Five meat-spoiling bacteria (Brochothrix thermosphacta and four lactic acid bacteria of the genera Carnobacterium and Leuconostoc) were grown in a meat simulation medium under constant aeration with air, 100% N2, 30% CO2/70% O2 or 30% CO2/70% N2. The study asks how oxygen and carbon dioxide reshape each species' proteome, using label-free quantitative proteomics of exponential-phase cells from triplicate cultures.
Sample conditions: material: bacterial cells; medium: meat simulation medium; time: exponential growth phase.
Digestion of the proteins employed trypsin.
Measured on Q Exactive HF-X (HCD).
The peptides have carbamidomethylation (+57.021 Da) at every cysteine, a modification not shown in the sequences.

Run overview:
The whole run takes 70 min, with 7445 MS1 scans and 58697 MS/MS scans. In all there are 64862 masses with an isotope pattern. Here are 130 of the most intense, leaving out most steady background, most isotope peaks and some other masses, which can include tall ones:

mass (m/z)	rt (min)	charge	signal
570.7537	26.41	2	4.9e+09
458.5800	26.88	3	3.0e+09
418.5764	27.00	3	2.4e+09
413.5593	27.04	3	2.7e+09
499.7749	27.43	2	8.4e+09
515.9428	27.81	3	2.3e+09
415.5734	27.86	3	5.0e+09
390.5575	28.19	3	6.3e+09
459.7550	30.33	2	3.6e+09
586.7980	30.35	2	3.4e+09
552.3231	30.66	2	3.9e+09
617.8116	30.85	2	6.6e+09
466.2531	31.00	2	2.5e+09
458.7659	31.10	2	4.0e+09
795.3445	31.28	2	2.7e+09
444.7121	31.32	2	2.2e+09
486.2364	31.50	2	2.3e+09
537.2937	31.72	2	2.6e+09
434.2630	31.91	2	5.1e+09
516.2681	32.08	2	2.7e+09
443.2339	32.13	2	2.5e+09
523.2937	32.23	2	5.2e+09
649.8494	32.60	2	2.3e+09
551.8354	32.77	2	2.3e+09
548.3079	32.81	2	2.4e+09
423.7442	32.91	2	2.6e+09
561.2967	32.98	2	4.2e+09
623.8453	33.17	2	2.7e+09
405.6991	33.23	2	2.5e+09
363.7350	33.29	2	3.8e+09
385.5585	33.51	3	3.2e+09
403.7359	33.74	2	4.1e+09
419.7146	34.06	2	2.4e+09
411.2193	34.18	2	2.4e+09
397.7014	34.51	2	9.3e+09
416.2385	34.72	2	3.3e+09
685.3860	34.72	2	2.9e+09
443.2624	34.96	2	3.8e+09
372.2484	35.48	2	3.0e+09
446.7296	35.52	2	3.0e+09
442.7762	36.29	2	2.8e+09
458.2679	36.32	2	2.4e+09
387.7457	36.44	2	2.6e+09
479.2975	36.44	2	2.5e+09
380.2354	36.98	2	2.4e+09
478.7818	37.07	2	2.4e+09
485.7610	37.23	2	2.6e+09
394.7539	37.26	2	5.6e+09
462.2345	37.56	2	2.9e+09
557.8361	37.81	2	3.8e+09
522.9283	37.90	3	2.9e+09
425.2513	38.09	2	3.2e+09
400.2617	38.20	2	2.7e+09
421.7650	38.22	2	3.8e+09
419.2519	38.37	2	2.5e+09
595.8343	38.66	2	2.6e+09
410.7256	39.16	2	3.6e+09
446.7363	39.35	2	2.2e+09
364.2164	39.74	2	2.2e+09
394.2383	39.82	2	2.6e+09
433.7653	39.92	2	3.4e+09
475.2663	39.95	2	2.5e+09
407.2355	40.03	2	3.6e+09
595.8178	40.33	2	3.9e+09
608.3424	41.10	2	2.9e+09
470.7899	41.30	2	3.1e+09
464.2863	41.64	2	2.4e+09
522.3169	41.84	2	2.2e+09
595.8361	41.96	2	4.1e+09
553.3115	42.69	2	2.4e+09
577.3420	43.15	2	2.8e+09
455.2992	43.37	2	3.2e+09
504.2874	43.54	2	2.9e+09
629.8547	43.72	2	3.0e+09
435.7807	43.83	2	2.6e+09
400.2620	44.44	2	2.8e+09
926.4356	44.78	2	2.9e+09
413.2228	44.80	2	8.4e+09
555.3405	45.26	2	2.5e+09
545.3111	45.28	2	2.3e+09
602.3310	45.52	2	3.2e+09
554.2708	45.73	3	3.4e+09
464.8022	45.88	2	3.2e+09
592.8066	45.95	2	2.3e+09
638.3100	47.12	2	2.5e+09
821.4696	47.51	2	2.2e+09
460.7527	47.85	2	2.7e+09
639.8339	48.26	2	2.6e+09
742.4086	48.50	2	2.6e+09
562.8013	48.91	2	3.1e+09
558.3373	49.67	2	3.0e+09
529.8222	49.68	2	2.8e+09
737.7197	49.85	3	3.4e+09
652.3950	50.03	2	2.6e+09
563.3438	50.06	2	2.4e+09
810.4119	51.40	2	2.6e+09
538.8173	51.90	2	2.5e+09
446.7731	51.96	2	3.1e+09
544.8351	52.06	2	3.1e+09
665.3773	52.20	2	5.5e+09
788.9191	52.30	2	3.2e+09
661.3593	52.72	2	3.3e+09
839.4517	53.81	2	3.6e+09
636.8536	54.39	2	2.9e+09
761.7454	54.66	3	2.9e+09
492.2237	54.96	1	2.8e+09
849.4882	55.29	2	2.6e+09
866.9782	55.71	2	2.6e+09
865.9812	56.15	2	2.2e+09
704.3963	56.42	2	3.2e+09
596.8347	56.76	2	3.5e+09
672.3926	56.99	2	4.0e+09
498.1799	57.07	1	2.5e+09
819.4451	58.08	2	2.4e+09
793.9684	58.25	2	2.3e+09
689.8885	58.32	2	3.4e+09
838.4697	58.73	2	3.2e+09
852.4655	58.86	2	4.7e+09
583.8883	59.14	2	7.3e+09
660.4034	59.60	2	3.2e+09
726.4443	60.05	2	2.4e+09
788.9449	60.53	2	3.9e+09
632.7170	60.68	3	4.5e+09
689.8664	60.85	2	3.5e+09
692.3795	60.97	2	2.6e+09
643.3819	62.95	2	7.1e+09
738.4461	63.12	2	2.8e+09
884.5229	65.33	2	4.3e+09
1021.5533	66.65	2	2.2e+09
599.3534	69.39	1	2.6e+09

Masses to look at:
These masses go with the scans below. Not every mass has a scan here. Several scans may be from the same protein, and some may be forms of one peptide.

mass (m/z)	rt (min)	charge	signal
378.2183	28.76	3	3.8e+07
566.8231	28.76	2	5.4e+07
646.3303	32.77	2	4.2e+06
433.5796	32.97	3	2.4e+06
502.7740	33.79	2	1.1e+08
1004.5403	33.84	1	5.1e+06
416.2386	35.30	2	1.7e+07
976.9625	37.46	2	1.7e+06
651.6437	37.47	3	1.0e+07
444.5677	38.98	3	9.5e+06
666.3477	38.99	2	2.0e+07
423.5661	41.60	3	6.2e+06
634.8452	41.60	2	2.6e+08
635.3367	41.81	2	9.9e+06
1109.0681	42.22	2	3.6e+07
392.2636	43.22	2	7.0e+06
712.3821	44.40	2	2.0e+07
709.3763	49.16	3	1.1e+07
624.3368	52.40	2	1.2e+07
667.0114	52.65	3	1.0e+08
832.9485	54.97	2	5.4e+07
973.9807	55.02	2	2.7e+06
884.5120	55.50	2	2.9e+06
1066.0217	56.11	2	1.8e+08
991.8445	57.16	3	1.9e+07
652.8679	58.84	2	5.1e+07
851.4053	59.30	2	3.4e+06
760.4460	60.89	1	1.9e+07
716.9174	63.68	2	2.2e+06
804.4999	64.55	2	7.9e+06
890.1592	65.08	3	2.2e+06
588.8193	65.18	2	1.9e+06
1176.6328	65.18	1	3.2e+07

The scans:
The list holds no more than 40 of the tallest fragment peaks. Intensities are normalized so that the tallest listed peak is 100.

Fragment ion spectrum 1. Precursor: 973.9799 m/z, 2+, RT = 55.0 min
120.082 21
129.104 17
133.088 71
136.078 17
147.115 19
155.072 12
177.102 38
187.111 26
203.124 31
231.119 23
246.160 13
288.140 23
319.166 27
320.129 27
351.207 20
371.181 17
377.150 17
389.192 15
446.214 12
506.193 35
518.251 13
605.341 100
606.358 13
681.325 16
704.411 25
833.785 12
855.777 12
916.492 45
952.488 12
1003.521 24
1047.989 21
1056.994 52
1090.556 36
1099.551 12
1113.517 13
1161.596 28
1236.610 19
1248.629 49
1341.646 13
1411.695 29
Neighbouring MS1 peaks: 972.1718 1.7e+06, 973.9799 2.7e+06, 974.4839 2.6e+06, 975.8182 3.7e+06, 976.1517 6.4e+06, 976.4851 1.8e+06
ID: MVGTFYSASSPDVPDFVK (confidence 99%)
From: Biotin carboxyl carrier protein of acetyl-CoA carboxylase (accB, A0A1D2L755)
Interpreted peaks: 605.341 (y5), 1248.629 (y12), 916.492 (y8), 1090.556 (y10), 203.124 (a2), 1411.695 (y13), 1161.596 (y11), 704.411 (y6), 1003.521 (y9), 231.119 (b2), 288.140 (b3), 120.082 (imm(F)), 147.115 (y1), 371.181 (b4-H2O), 136.078 (imm(Y)), 129.104 (y1-H2O), 389.192 (b4), 518.251 (b5-H2O)

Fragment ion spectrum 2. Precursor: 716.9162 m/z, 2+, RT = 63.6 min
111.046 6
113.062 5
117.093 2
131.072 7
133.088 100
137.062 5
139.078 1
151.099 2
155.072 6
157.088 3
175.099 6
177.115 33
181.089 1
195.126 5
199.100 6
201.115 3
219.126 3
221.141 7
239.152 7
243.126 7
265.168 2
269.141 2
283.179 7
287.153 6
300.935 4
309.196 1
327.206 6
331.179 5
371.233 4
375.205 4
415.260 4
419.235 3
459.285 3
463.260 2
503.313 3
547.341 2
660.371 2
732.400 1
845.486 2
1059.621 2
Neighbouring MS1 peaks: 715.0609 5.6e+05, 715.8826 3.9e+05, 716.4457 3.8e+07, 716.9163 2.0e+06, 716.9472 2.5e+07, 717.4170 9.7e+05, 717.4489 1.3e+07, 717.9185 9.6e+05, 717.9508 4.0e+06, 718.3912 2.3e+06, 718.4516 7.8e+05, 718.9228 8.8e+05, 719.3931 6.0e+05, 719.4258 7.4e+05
ID: IPYTLIEELVSR (confidence 90%)
From: YdhG-like domain-containing protein (BTBSAS_120002, A0A2X0QE24)
Interpreted peaks: 845.486 (y7), 1059.621 (y9), 660.371 (y11^2), 732.400 (y6)

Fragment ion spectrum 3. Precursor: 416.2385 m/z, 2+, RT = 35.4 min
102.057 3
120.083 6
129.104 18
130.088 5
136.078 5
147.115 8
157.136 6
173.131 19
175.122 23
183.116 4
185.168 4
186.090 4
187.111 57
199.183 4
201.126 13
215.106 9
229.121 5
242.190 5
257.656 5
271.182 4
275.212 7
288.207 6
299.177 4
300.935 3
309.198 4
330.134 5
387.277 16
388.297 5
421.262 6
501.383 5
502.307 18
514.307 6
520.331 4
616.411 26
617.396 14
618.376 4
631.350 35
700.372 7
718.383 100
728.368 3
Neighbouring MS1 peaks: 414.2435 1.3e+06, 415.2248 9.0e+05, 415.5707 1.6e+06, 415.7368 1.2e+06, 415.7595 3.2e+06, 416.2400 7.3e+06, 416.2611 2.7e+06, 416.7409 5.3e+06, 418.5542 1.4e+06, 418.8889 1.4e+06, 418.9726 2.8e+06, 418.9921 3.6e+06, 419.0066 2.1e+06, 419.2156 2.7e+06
ID: ISEDVIR (confidence 99%)
From: Small ribosomal subunit protein bS6 (rpsF, A0A1D2L7S2)
Interpreted peaks: 718.383 (y6), 187.111 (int. DV-CO), 631.350 (y5), 175.122 (y1), 173.131 (a2), 502.307 (y4), 387.277 (y3), 201.126 (b2), 215.106 (int. DV), 700.372 (y6-H2O), 288.207 (y2), 183.116 (b2-H2O), 271.182 (y2-NH3), 102.057 (imm(E))

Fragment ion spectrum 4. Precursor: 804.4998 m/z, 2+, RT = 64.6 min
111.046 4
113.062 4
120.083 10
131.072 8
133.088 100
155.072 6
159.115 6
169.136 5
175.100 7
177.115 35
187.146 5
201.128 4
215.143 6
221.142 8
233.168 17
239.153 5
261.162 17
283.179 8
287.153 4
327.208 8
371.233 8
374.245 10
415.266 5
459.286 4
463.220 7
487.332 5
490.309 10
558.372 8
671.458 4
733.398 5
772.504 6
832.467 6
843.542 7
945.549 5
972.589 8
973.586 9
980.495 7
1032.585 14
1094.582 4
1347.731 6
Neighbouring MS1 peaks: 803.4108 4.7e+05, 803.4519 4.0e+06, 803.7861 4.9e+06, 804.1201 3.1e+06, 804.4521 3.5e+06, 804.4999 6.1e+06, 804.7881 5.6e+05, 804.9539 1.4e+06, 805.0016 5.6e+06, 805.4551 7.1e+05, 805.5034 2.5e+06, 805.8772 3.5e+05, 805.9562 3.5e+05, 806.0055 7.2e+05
ID: unassigned

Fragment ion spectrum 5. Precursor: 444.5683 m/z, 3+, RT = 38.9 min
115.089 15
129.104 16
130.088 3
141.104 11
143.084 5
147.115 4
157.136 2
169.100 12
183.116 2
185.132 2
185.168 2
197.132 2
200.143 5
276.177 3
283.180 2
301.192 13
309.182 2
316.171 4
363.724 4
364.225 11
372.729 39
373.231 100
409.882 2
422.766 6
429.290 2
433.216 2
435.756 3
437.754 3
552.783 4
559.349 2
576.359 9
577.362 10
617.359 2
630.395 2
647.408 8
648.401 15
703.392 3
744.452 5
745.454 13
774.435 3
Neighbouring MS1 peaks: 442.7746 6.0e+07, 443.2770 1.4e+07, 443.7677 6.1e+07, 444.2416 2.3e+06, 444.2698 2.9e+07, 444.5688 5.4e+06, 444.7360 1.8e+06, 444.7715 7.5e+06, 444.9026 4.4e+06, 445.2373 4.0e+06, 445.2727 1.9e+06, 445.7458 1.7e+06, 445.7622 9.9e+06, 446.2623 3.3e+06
ID: NIDDVKEELEK (confidence 90%)
From: Serine/threonine-protein kinase PrkC (prkC, A0A2X0QPT4)
Interpreted peaks: 200.143 (a2), 147.115 (y1), 552.783 (y9^2), 437.754 (y7^2), 130.088 (y1-NH3)

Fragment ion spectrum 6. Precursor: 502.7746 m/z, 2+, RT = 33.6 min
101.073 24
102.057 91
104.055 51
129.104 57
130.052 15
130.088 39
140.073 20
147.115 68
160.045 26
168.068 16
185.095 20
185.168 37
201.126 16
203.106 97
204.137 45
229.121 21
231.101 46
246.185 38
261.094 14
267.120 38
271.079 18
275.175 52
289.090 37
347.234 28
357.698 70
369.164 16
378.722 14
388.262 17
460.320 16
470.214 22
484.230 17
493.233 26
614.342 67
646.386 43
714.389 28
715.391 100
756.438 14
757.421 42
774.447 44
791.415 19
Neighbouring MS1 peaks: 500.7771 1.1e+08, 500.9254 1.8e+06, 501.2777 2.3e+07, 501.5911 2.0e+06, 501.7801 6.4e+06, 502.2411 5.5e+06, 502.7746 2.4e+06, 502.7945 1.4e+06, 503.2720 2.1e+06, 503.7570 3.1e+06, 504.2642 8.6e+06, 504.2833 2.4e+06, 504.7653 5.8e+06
ID: TEQGELSLK (confidence 99%)
From: Biotin carboxyl carrier protein of acetyl-CoA carboxylase (accB, A0A1D2L755)
Interpreted peaks: 203.106 (a2), 102.057 (imm(E)), 147.115 (y1), 129.104 (y1-H2O), 231.101 (b2), 774.447 (y7), 646.386 (y6), 757.421 (y7-NH3), 130.088 (y1-NH3), 347.234 (y3), 101.073 (imm(Q)), 460.320 (y4), 378.722 (y7-H2O^2), 756.438 (y7-H2O)

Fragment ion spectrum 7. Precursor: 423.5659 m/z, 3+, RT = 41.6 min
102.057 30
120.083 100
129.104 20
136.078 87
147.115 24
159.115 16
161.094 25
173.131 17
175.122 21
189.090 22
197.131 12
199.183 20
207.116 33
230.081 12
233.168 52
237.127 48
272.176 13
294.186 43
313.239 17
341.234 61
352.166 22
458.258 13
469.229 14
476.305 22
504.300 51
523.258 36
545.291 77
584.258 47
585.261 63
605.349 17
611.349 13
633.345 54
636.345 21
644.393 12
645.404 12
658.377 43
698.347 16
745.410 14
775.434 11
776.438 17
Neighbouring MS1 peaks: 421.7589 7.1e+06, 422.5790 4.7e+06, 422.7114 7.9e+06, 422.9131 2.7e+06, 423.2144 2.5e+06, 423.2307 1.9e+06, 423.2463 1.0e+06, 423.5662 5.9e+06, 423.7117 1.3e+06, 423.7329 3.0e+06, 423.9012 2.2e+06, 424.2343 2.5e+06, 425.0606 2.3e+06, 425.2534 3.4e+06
ID: RLAYEINDFK (confidence 99%)
From: Small ribosomal subunit protein bS6 (rpsF, A0A1D2L7S2)
Interpreted peaks: 120.083 (imm(F)), 136.078 (imm(Y)), 341.234 (b3), 633.345 (b5), 504.300 (b4), 294.186 (y2), 523.258 (y4), 102.057 (imm(E)), 147.115 (y1), 476.305 (a4), 636.345 (y5), 129.104 (y1-H2O), 313.239 (a3), 605.349 (a5)

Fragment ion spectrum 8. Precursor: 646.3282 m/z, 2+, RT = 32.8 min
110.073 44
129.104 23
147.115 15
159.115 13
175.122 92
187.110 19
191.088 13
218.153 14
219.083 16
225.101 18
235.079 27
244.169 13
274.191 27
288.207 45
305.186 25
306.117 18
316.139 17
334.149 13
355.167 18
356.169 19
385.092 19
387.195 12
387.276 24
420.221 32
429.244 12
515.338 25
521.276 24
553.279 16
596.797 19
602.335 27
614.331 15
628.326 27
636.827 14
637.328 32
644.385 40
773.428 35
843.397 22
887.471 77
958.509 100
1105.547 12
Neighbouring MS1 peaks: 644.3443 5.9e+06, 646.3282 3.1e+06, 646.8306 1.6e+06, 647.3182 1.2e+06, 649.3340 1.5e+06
ID: VSM(+15.99)ANEEQLVR (confidence 99%)
From: Serine/threonine-protein kinase PrkC (prkC, A0A2X0QPT4)
Interpreted peaks: 958.509 (y8), 175.122 (y1), 887.471 (y7), 644.385 (y5), 773.428 (y6), 637.328 (precursor-H2O^2), 274.191 (y2), 235.079 (int. SM(+15.99)), 515.338 (y4), 521.276 (y9-CH4SO^2), 387.276 (y3), 187.110 (b2), 596.797 (y10^2), 306.117 (int. SM(+15.99)A), 316.139 (b3-H2O), 219.083 (int. M(+15.99)A), 553.279 (y9^2), 614.331 (precursor-CH4SO^2), 159.115 (a2), 334.149 (b3), 191.088 (int. M(+15.99)A-CO), 1105.547 (y9)

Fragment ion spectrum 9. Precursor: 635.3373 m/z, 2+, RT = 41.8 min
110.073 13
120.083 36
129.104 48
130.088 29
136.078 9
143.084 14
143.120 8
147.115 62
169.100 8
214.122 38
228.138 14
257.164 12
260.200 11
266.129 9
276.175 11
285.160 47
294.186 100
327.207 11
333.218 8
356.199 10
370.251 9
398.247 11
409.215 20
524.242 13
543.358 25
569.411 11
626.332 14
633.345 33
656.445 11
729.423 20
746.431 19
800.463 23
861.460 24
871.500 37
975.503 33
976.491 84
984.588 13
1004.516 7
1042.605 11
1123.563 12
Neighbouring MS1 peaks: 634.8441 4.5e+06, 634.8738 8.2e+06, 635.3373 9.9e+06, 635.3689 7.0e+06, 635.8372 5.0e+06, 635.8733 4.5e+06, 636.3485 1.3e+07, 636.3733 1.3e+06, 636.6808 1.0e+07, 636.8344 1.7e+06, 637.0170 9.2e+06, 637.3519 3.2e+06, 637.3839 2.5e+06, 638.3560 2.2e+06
Relative to scan 7, the neutral mass is about 0.98 Da heavier. The peaks in common include scan 7's b5, y1 and y2. Shifted by that mass: scan 7's y4 to 524.242.
ID: RLAYEIN(+0.98)DFK (confidence 99%)
From: Small ribosomal subunit protein bS6 (rpsF, A0A1D2L7S2)
Interpreted peaks: 294.186 (y2), 976.491 (b8), 147.115 (y1), 129.104 (y1-H2O), 120.083 (imm(F)), 633.345 (b5), 130.088 (y1-NH3), 861.460 (b7), 409.215 (y3), 746.431 (b6), 626.332 (precursor-H2O^2), 524.242 (y4), 1123.563 (b9), 276.175 (y2-H2O), 136.078 (imm(Y))

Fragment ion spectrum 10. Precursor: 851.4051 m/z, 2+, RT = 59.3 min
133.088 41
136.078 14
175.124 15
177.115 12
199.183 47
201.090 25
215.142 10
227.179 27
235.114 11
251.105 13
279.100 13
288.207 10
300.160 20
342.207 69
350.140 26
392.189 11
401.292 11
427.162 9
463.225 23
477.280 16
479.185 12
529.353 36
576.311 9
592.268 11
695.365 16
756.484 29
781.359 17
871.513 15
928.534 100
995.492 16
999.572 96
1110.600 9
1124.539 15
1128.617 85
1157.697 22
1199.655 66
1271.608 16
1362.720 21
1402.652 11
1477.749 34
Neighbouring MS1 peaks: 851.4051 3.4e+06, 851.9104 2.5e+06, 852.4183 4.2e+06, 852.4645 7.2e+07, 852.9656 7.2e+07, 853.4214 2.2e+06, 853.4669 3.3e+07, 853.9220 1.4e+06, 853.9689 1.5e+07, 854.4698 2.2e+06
ID: EAVMFETLFEENSR (confidence 90%)
From: Segregation and condensation protein A (scpA, A0A1D2KAI0)
Interpreted peaks: 201.090 (b2), 300.160 (b3), 781.359 (y6), 995.492 (y8), 1271.608 (y10), 175.124 (y1), 1124.539 (y9), 1402.652 (y11)

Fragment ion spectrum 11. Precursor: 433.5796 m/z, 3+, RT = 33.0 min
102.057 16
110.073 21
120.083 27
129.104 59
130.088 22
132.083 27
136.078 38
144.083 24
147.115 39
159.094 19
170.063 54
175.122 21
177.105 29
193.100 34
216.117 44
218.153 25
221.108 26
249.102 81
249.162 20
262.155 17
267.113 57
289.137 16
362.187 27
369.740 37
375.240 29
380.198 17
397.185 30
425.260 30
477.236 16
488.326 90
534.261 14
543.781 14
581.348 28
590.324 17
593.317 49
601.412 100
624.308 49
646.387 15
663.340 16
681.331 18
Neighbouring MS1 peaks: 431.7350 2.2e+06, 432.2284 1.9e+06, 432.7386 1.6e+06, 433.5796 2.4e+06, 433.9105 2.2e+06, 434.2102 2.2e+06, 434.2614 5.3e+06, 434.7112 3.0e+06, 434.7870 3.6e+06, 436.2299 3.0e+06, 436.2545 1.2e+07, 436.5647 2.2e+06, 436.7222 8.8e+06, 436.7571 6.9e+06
ID: IVRPDIEEEAK (confidence 85%); alternatively another sequence or form (confidence 15%)
From: Small ribosomal subunit protein bS6 (rpsF, A0A1D2L7S2)
Interpreted peaks: 129.104 (y1-H2O), 593.317 (y10^2), 147.115 (y1), 581.348 (b5), 218.153 (y2), 130.088 (y1-NH3), 102.057 (imm(E)), 543.781 (y9^2)

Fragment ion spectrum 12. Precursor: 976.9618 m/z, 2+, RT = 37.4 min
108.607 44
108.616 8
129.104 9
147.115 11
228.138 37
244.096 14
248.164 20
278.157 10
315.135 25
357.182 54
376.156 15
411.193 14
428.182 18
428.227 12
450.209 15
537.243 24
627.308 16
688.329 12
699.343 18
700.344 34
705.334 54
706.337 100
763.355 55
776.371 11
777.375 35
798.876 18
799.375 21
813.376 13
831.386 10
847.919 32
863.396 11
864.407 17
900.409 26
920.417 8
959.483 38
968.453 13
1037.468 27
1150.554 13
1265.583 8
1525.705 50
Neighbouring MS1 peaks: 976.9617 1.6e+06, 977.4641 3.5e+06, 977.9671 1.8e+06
ID: INEAPYDIHSADYSETK (confidence 99%)
From: Serine/threonine-protein kinase PrkC (prkC, A0A2X0QPT4)
Interpreted peaks: 763.355 (y13^2), 357.182 (b3), 1525.705 (y13), 228.138 (b2), 1037.468 (y9), 900.409 (y8), 315.135 (int. NEA), 799.375 (y14^2 13C), 248.164 (y2), 798.876 (y14^2), 627.308 (y5), 376.156 (int. PYD), 411.193 (b4-NH3), 244.096 (int. NE), 968.453 (precursor-NH3^2), 813.376 (y7), 1150.554 (y10), 863.396 (y15^2), 147.115 (y1), 129.104 (y1-H2O), 920.417 (y16^2), 1265.583 (y11)

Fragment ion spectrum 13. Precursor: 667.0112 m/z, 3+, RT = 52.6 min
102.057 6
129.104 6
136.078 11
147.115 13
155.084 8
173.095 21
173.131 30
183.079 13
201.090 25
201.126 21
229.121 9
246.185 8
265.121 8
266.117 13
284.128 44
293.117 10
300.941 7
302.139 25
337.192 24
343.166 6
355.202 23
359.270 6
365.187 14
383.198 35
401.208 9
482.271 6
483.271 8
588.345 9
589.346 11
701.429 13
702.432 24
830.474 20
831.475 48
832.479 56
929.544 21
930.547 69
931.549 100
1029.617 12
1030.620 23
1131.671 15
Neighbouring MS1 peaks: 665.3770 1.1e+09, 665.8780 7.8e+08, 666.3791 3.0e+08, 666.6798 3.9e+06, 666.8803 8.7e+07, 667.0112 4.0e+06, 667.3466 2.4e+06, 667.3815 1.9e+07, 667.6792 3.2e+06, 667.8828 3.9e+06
ID: not identified

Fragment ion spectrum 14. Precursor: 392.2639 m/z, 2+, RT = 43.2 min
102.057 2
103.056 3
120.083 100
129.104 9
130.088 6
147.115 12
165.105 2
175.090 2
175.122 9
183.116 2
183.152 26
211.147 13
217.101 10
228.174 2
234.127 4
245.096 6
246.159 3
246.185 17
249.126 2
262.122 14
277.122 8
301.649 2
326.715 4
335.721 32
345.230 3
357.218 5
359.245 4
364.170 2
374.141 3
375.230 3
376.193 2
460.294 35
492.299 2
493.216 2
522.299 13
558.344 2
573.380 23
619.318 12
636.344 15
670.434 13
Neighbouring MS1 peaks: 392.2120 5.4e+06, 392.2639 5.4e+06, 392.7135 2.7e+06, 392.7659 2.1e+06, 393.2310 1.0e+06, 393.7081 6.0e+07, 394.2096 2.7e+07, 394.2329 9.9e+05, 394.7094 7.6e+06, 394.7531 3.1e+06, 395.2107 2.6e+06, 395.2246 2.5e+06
ID: LPITLAR (confidence 99%)
From: Glycerate 2-kinase (garK, A0A1D2L5K2)
Interpreted peaks: 460.294 (y4), 335.721 (y6^2), 183.152 (a2), 573.380 (y5), 670.434 (y6), 211.147 (b2), 175.122 (y1), 326.715 (y6-H2O^2), 359.245 (y3), 246.159 (y2)

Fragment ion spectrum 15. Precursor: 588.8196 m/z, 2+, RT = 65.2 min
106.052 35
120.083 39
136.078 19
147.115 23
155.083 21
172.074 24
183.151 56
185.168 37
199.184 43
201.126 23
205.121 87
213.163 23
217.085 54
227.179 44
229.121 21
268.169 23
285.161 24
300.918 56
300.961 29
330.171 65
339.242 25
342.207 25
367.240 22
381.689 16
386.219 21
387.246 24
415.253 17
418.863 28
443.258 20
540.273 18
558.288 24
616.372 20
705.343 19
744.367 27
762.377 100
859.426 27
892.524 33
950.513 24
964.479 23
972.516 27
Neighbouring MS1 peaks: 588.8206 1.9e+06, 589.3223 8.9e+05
ID: TDLLDFGPIVS (confidence 99%)
From: FeS cluster biogenesis domain-containing protein (BTBSAS_10157, A0A1D2K8N2)
Interpreted peaks: 762.377 (b7), 205.121 (y2), 330.171 (b3), 217.085 (b2), 227.179 (int. LL), 199.184 (int. LL-CO), 120.083 (imm(F)), 185.168 (int. IV-CO), 106.052 (y1), 972.516 (b9), 859.426 (b8), 744.367 (b7-H2O), 342.207 (int. DLL), 558.288 (b5), 213.163 (int. IV), 268.169 (int. GPI), 201.126 (int. DL-CO), 367.240 (int. GPIV), 155.083 (int. GP), 229.121 (int. DL), 443.258 (b4), 705.343 (b6), 540.273 (b5-H2O), 415.253 (y4)

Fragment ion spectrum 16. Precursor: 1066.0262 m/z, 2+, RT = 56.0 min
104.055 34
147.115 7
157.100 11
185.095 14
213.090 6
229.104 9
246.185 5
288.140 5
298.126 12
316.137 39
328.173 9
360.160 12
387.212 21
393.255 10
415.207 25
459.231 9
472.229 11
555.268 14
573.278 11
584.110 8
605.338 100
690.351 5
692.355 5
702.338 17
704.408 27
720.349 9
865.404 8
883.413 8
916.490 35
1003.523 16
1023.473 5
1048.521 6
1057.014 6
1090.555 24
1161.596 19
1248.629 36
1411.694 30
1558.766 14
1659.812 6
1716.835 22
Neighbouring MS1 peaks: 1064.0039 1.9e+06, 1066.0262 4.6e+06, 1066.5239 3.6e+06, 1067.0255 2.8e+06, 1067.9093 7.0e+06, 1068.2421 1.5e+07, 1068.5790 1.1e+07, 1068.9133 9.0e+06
Against scan 1, this peptide measures about 184.09 Da heavier. Shared peaks include that scan's y5, y6, y8, y9, y10, y11, y12 and y13. Moved by the same mass: that scan's b2 to 415.207 (b4 here), b3 to 472.229 (b5 here), b4 to 573.278 (b6 here).
ID: SPMVGTFYSASSPDVPDFVK (confidence 99%)
From: Biotin carboxyl carrier protein of acetyl-CoA carboxylase (accB, A0A1D2L755)
Interpreted peaks: 605.338 (y5), 316.137 (b3), 1248.629 (y12), 916.490 (y8), 104.055 (imm(M)), 1411.694 (y13), 704.408 (y6), 415.207 (b4), 1090.555 (y10), 1716.835 (y16), 387.212 (a4), 1161.596 (y11), 702.338 (b7-H2O), 1003.523 (y9), 1558.766 (y14), 555.268 (b6-H2O), 185.095 (b2), 298.126 (b3-H2O), 360.160 (int. PDF), 573.278 (b6), 472.229 (b5), 157.100 (a2), 393.255 (y3), 328.173 (int. PMV), 720.349 (b7), 229.104 (int. PM), 459.231 (int. VPDF), 865.404 (b8-H2O), 883.413 (b8), 147.115 (y1), 1659.812 (y15), 1057.014 (precursor-H2O^2), 213.090 (int. PD), 692.355 (a7), 246.185 (y2), 1023.473 (b10-H2O), 288.140 (a3)

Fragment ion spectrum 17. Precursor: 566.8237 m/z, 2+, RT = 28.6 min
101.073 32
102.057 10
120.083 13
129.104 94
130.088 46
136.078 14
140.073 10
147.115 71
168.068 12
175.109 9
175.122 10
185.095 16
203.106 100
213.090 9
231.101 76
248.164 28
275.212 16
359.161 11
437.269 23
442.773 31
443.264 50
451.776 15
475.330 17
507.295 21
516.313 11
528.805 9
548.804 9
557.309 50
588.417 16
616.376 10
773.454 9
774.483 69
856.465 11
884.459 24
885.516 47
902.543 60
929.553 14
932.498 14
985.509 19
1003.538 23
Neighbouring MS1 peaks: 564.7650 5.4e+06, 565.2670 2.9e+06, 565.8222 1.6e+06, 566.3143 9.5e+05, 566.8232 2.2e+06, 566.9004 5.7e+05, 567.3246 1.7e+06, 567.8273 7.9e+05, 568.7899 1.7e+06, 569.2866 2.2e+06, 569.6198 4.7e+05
Compared with scan 6, this peptide measures about 128.10 Da heavier. Recurring here: scan 6's b2 and y1. Moved by the same mass: that scan's y3 to 475.330 (y4 here), y4 to 588.417 (y5 here), y6 to 774.483 (y7 here), y7 to 902.543 (y8 here).
ID: TEQGELSLKK (confidence 99%)
From: Biotin carboxyl carrier protein of acetyl-CoA carboxylase (accB, A0A1D2L755)
Interpreted peaks: 203.106 (a2), 129.104 (y1-H2O), 231.101 (b2), 147.115 (y1), 774.483 (y7), 902.543 (y8), 443.264 (y8-NH3^2), 885.516 (y8-NH3), 130.088 (y1-NH3), 101.073 (imm(Q)), 442.773 (y8-H2O^2), 507.295 (y9-H2O^2), 475.330 (y4), 275.212 (y2), 588.417 (y5), 451.776 (y8^2), 359.161 (b3), 102.057 (imm(E)), 213.090 (b2-H2O)

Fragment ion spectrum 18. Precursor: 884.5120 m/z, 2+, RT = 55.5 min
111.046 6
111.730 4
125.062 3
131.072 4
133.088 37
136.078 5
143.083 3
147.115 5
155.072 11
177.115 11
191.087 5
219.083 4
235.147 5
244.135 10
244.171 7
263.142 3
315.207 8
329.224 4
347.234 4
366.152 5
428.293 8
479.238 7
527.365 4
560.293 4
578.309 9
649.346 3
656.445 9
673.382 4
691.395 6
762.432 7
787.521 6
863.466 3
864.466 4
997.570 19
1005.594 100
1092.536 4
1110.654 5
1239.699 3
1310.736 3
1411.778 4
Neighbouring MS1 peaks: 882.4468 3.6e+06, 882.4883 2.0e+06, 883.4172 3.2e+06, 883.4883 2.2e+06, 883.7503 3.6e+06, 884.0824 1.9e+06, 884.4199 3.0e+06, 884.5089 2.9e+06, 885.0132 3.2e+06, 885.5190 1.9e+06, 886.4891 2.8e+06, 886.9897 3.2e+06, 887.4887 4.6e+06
ID: SVGITAELPEDPIVTVK (confidence 90%)
From: FeS cluster biogenesis domain-containing protein (BTBSAS_10157, A0A1D2K8N2)
Interpreted peaks: 997.570 (y9), 244.135 (b3), 656.445 (y6), 428.293 (y4-H2O), 1110.654 (y10), 147.115 (y1), 329.224 (y3-H2O), 1411.778 (y13), 347.234 (y3), 1310.736 (y12), 1239.699 (y11)

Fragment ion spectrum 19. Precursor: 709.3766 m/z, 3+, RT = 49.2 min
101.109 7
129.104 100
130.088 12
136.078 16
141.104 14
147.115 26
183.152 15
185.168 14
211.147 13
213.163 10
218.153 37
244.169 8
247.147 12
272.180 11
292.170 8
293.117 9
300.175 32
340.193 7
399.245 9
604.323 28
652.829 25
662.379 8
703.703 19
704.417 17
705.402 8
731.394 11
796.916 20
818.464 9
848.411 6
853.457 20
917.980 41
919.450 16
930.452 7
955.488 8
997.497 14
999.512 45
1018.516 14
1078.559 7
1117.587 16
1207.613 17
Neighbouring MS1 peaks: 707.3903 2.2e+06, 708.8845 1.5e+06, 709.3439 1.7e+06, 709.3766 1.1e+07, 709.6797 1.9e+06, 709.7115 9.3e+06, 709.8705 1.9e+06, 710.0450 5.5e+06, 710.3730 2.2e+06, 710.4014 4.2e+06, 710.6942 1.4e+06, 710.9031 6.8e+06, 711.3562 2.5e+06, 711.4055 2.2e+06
ID: KYEIMYIVRPDIEEEAK (confidence 99%)
From: Small ribosomal subunit protein bS6 (rpsF, A0A1D2L7S2)
Interpreted peaks: 129.104 (y1-H2O), 999.512 (y16^2), 917.980 (y15^2), 218.153 (y2), 147.115 (y1), 853.457 (y14^2), 796.916 (y13^2), 703.703 (precursor-NH3^3), 136.078 (imm(Y)), 130.088 (y1-NH3), 731.394 (y12^2), 292.170 (b2), 930.452 (y8), 101.109 (a1)
Likely co-fragmented peptide: IWVVAVDEETQK (2+, m/z 708.88): 300.175 (b2), 399.245 (b3), 848.411 (y7), 919.450 (y8), 1018.516 (y9), 1117.587 (y10)

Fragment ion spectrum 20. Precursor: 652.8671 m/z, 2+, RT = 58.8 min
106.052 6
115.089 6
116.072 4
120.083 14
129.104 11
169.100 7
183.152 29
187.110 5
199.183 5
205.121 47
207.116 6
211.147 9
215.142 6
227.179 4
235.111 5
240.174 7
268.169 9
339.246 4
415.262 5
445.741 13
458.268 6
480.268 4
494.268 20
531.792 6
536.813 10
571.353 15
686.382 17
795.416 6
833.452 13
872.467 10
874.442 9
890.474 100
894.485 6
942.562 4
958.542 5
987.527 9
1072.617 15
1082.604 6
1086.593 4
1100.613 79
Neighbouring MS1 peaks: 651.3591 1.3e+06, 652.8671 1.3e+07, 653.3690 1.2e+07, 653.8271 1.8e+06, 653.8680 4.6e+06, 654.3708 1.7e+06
Against scan 15, this peptide measures about 128.10 Da heavier. Recurring here: scan 15's y1, y2 and y4. Shifted by that mass: scan 15's b3 to 458.268 (b4 here), b4 to 571.353 (b5 here), b5 to 686.382 (b6 here), b6 to 833.452 (b7 here), b7 to 890.474 (b8 here).
ID: KTDLLDFGPIVS (confidence 99%)
From: FeS cluster biogenesis domain-containing protein (BTBSAS_10157, A0A1D2K8N2)
Interpreted peaks: 890.474 (b8), 1100.613 (b10), 205.121 (y2), 183.152 (int. PI-CO), 494.268 (b9^2), 686.382 (b6), 571.353 (b5), 1072.617 (a10), 120.083 (imm(F)), 833.452 (b7), 445.741 (b8^2), 872.467 (b8-H2O), 268.169 (int. GPI), 211.147 (int. PI), 987.527 (b9), 458.268 (b4), 1082.604 (b10-H2O), 106.052 (y1), 199.183 (int. LL-CO), 415.262 (y4), 187.110 (y2-H2O), 227.179 (int. LL)

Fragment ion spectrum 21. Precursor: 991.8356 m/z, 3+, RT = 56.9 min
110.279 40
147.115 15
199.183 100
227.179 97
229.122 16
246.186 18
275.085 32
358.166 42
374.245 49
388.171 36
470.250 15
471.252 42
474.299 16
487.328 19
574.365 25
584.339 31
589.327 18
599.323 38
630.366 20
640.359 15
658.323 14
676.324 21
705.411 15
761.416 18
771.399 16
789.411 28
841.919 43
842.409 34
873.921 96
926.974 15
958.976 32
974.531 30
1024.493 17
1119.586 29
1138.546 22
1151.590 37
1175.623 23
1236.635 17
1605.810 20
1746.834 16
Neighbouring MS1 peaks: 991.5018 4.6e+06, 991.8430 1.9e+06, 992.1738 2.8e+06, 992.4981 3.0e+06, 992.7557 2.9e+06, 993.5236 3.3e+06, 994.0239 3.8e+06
ID: no confident match

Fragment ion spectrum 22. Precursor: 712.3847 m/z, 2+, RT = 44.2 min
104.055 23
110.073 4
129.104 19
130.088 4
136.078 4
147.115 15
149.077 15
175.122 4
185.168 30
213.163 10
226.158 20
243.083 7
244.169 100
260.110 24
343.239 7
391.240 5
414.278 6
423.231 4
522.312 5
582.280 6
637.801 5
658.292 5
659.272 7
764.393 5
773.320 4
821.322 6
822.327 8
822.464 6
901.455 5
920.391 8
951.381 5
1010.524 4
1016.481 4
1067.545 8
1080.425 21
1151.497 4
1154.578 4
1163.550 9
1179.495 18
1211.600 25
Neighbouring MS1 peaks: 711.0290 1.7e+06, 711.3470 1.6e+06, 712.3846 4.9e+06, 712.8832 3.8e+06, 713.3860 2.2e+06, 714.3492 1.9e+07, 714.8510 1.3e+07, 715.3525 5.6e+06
ID: VIGSGGMSNVYLAR (confidence 90%)
From: Serine/threonine-protein kinase PrkC (prkC, A0A2X0QPT4)
Interpreted peaks: 185.168 (a2), 1211.600 (y12), 104.055 (imm(M)), 213.163 (b2), 1067.545 (y10), 822.464 (y7), 522.312 (y4), 1010.524 (y9), 175.122 (y1), 1154.578 (y11), 136.078 (imm(Y))

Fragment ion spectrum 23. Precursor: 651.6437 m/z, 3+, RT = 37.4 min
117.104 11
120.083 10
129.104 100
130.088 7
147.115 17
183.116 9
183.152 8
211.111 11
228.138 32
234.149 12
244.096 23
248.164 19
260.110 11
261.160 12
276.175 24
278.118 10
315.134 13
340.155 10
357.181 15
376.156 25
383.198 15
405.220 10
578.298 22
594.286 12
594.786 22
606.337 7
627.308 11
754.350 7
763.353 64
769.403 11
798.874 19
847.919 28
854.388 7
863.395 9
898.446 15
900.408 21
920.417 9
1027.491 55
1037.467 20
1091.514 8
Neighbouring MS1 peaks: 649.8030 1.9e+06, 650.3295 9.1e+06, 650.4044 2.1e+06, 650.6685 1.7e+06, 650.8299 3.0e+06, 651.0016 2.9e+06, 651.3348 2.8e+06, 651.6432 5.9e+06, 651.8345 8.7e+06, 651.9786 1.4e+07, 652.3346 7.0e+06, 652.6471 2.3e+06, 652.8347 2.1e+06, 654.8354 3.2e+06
Same neutral mass as scan 12, in a different charge state and at about the same time. The peaks in common include that scan's y2, y5, y8, y9, y13^2, y14^2, y15^2 and y16^2.
ID: INEAPYDIHSADYSETK (confidence 99%)
From: Serine/threonine-protein kinase PrkC (prkC, A0A2X0QPT4)
Interpreted peaks: 129.104 (y1-H2O), 763.353 (y13^2), 228.138 (b2), 376.156 (int. PYD), 900.408 (y8), 1037.467 (y9), 798.874 (y14^2), 248.164 (y2), 147.115 (y1), 357.181 (b3), 898.446 (b8-H2O), 315.134 (int. NEA), 211.111 (b2-NH3), 627.308 (y5), 340.155 (b3-NH3), 920.417 (y16^2), 863.395 (y15^2), 754.350 (y13-H2O^2), 130.088 (y1-NH3), 854.388 (y15-H2O^2)

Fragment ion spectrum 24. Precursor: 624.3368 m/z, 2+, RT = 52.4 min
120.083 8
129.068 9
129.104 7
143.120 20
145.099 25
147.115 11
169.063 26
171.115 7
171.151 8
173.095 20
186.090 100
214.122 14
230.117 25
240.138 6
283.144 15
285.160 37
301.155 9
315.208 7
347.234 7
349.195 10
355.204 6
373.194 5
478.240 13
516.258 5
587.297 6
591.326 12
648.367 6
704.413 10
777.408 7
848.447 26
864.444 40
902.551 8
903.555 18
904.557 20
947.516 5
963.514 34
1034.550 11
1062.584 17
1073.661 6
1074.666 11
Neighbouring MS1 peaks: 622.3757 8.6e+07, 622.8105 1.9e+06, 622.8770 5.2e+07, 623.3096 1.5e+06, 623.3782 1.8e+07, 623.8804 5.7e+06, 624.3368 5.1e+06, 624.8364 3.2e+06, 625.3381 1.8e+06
ID: GQVVCIIEAMK (confidence 99%)
From: Biotin carboxyl carrier protein of acetyl-CoA carboxylase (accB, A0A1D2L755)
Interpreted peaks: 186.090 (b2), 864.444 (y7), 285.160 (b3), 963.514 (y8), 169.063 (b2-NH3), 1062.584 (y9), 478.240 (y4), 591.326 (y5), 147.115 (y1), 349.195 (y3), 704.413 (y6), 129.104 (y1-H2O), 516.258 (int. CIIE), 373.194 (int. VCI)

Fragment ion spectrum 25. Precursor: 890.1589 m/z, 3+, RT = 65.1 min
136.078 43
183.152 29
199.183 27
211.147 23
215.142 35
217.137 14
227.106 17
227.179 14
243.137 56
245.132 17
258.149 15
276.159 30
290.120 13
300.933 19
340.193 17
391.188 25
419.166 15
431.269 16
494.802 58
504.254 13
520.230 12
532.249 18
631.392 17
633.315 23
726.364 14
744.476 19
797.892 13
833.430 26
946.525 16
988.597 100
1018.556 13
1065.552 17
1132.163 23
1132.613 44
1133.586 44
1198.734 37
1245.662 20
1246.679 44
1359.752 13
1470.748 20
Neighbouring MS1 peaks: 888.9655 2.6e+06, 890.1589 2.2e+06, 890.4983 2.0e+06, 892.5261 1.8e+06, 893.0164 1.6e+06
ID: ELYPAGYHVTPELPLPFLSIGVQK (confidence 60%); alternatively another sequence or form (confidence 40%)
From: YdhG-like domain-containing protein (BTBSAS_120002, A0A2X0QE24), if the peptide is right
Interpreted peaks: 988.597 (y9), 494.802 (y9^2), 243.137 (b2), 136.078 (imm(Y)), 1198.734 (y11), 215.142 (a2), 1470.748 (b13), 744.476 (y7), 340.193 (int. PEL), 631.392 (y6), 431.269 (y4), 258.149 (y2-NH3)

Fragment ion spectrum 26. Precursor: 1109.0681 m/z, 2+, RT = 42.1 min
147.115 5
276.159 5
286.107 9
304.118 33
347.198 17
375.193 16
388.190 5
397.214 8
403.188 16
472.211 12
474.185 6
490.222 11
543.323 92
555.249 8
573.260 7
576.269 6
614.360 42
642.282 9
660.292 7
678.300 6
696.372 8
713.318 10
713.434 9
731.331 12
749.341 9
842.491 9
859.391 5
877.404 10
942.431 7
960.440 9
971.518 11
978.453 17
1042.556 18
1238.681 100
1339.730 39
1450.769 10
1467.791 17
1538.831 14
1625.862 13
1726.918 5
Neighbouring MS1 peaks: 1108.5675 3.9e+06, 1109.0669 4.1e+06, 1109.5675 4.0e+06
ID: unidentified

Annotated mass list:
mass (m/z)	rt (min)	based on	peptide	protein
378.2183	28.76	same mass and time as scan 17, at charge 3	TEQGELSLKK	accB
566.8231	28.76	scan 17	TEQGELSLKK	accB
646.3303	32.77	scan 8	VSM(+15.99)ANEEQLVR	prkC
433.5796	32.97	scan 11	IVRPDIEEEAK	rpsF
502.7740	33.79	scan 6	TEQGELSLK	accB
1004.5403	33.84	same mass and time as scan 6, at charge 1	TEQGELSLK	accB
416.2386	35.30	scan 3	ISEDVIR	rpsF
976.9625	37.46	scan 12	INEAPYDIHSADYSETK	prkC
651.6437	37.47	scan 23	INEAPYDIHSADYSETK	prkC
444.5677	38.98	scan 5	NIDDVKEELEK	prkC
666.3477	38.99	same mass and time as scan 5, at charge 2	NIDDVKEELEK	prkC
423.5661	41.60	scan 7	RLAYEINDFK	rpsF
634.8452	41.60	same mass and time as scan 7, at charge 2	RLAYEINDFK	rpsF
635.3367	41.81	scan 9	RLAYEIN(+0.98)DFK	rpsF
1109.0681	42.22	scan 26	unknown	-
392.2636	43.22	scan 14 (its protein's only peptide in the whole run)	LPITLAR	garK (rests on one peptide)
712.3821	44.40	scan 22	VIGSGGMSNVYLAR	prkC
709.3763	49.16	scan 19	KYEIMYIVRPDIEEEAK	rpsF
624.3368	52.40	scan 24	GQVVCIIEAMK	accB
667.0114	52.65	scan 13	unknown	-
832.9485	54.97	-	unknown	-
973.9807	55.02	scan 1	MVGTFYSASSPDVPDFVK	accB
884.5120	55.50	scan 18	SVGITAELPEDPIVTVK	FeS cluster biogenesis domain-containing protein (A0A1D2K8N2)
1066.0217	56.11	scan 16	SPMVGTFYSASSPDVPDFVK	accB
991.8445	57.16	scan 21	unknown	-
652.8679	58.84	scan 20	KTDLLDFGPIVS	FeS cluster biogenesis domain-containing protein (A0A1D2K8N2)
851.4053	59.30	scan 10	EAVMFETLFEENSR	scpA
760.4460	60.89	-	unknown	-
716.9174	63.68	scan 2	IPYTLIEELVSR	YdhG-like domain-containing protein (A0A2X0QE24)
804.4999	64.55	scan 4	unknown	-
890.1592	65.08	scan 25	ELYPAGYHVTPELPLPFLSIGVQK (uncertain)	YdhG-like domain-containing protein (A0A2X0QE24), if the peptide is right
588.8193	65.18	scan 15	TDLLDFGPIVS	FeS cluster biogenesis domain-containing protein (A0A1D2K8N2)
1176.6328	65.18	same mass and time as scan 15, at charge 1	TDLLDFGPIVS	FeS cluster biogenesis domain-containing protein (A0A1D2K8N2)

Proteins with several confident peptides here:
- Scans 1, 6, 16, 17 and 24: 5 peptides of Biotin carboxyl carrier protein of acetyl-CoA carboxylase (accB, A0A1D2L755). These scans cover residues 26-35, 81-100 and 108-118 of its 154 residues.
- Scans 3, 7, 9, 11 and 19: 4 peptides of Small ribosomal subunit protein bS6 (rpsF, A0A1D2L7S2). These scans cover residues 3-19, 46-55 and 81-87 of its 96 residues.
- Scans 5, 8, 12, 22 and 23: 4 peptides of Serine/threonine-protein kinase PrkC (prkC, A0A2X0QPT4). These scans cover residues 16-29, 44-54, 276-292 and 442-452 of its 672 residues.
- Scans 15, 18 and 20: 3 peptides of FeS cluster biogenesis domain-containing protein (BTBSAS_10157, A0A1D2K8N2). These scans cover residues 42-58 and 86-97 of its 97 residues.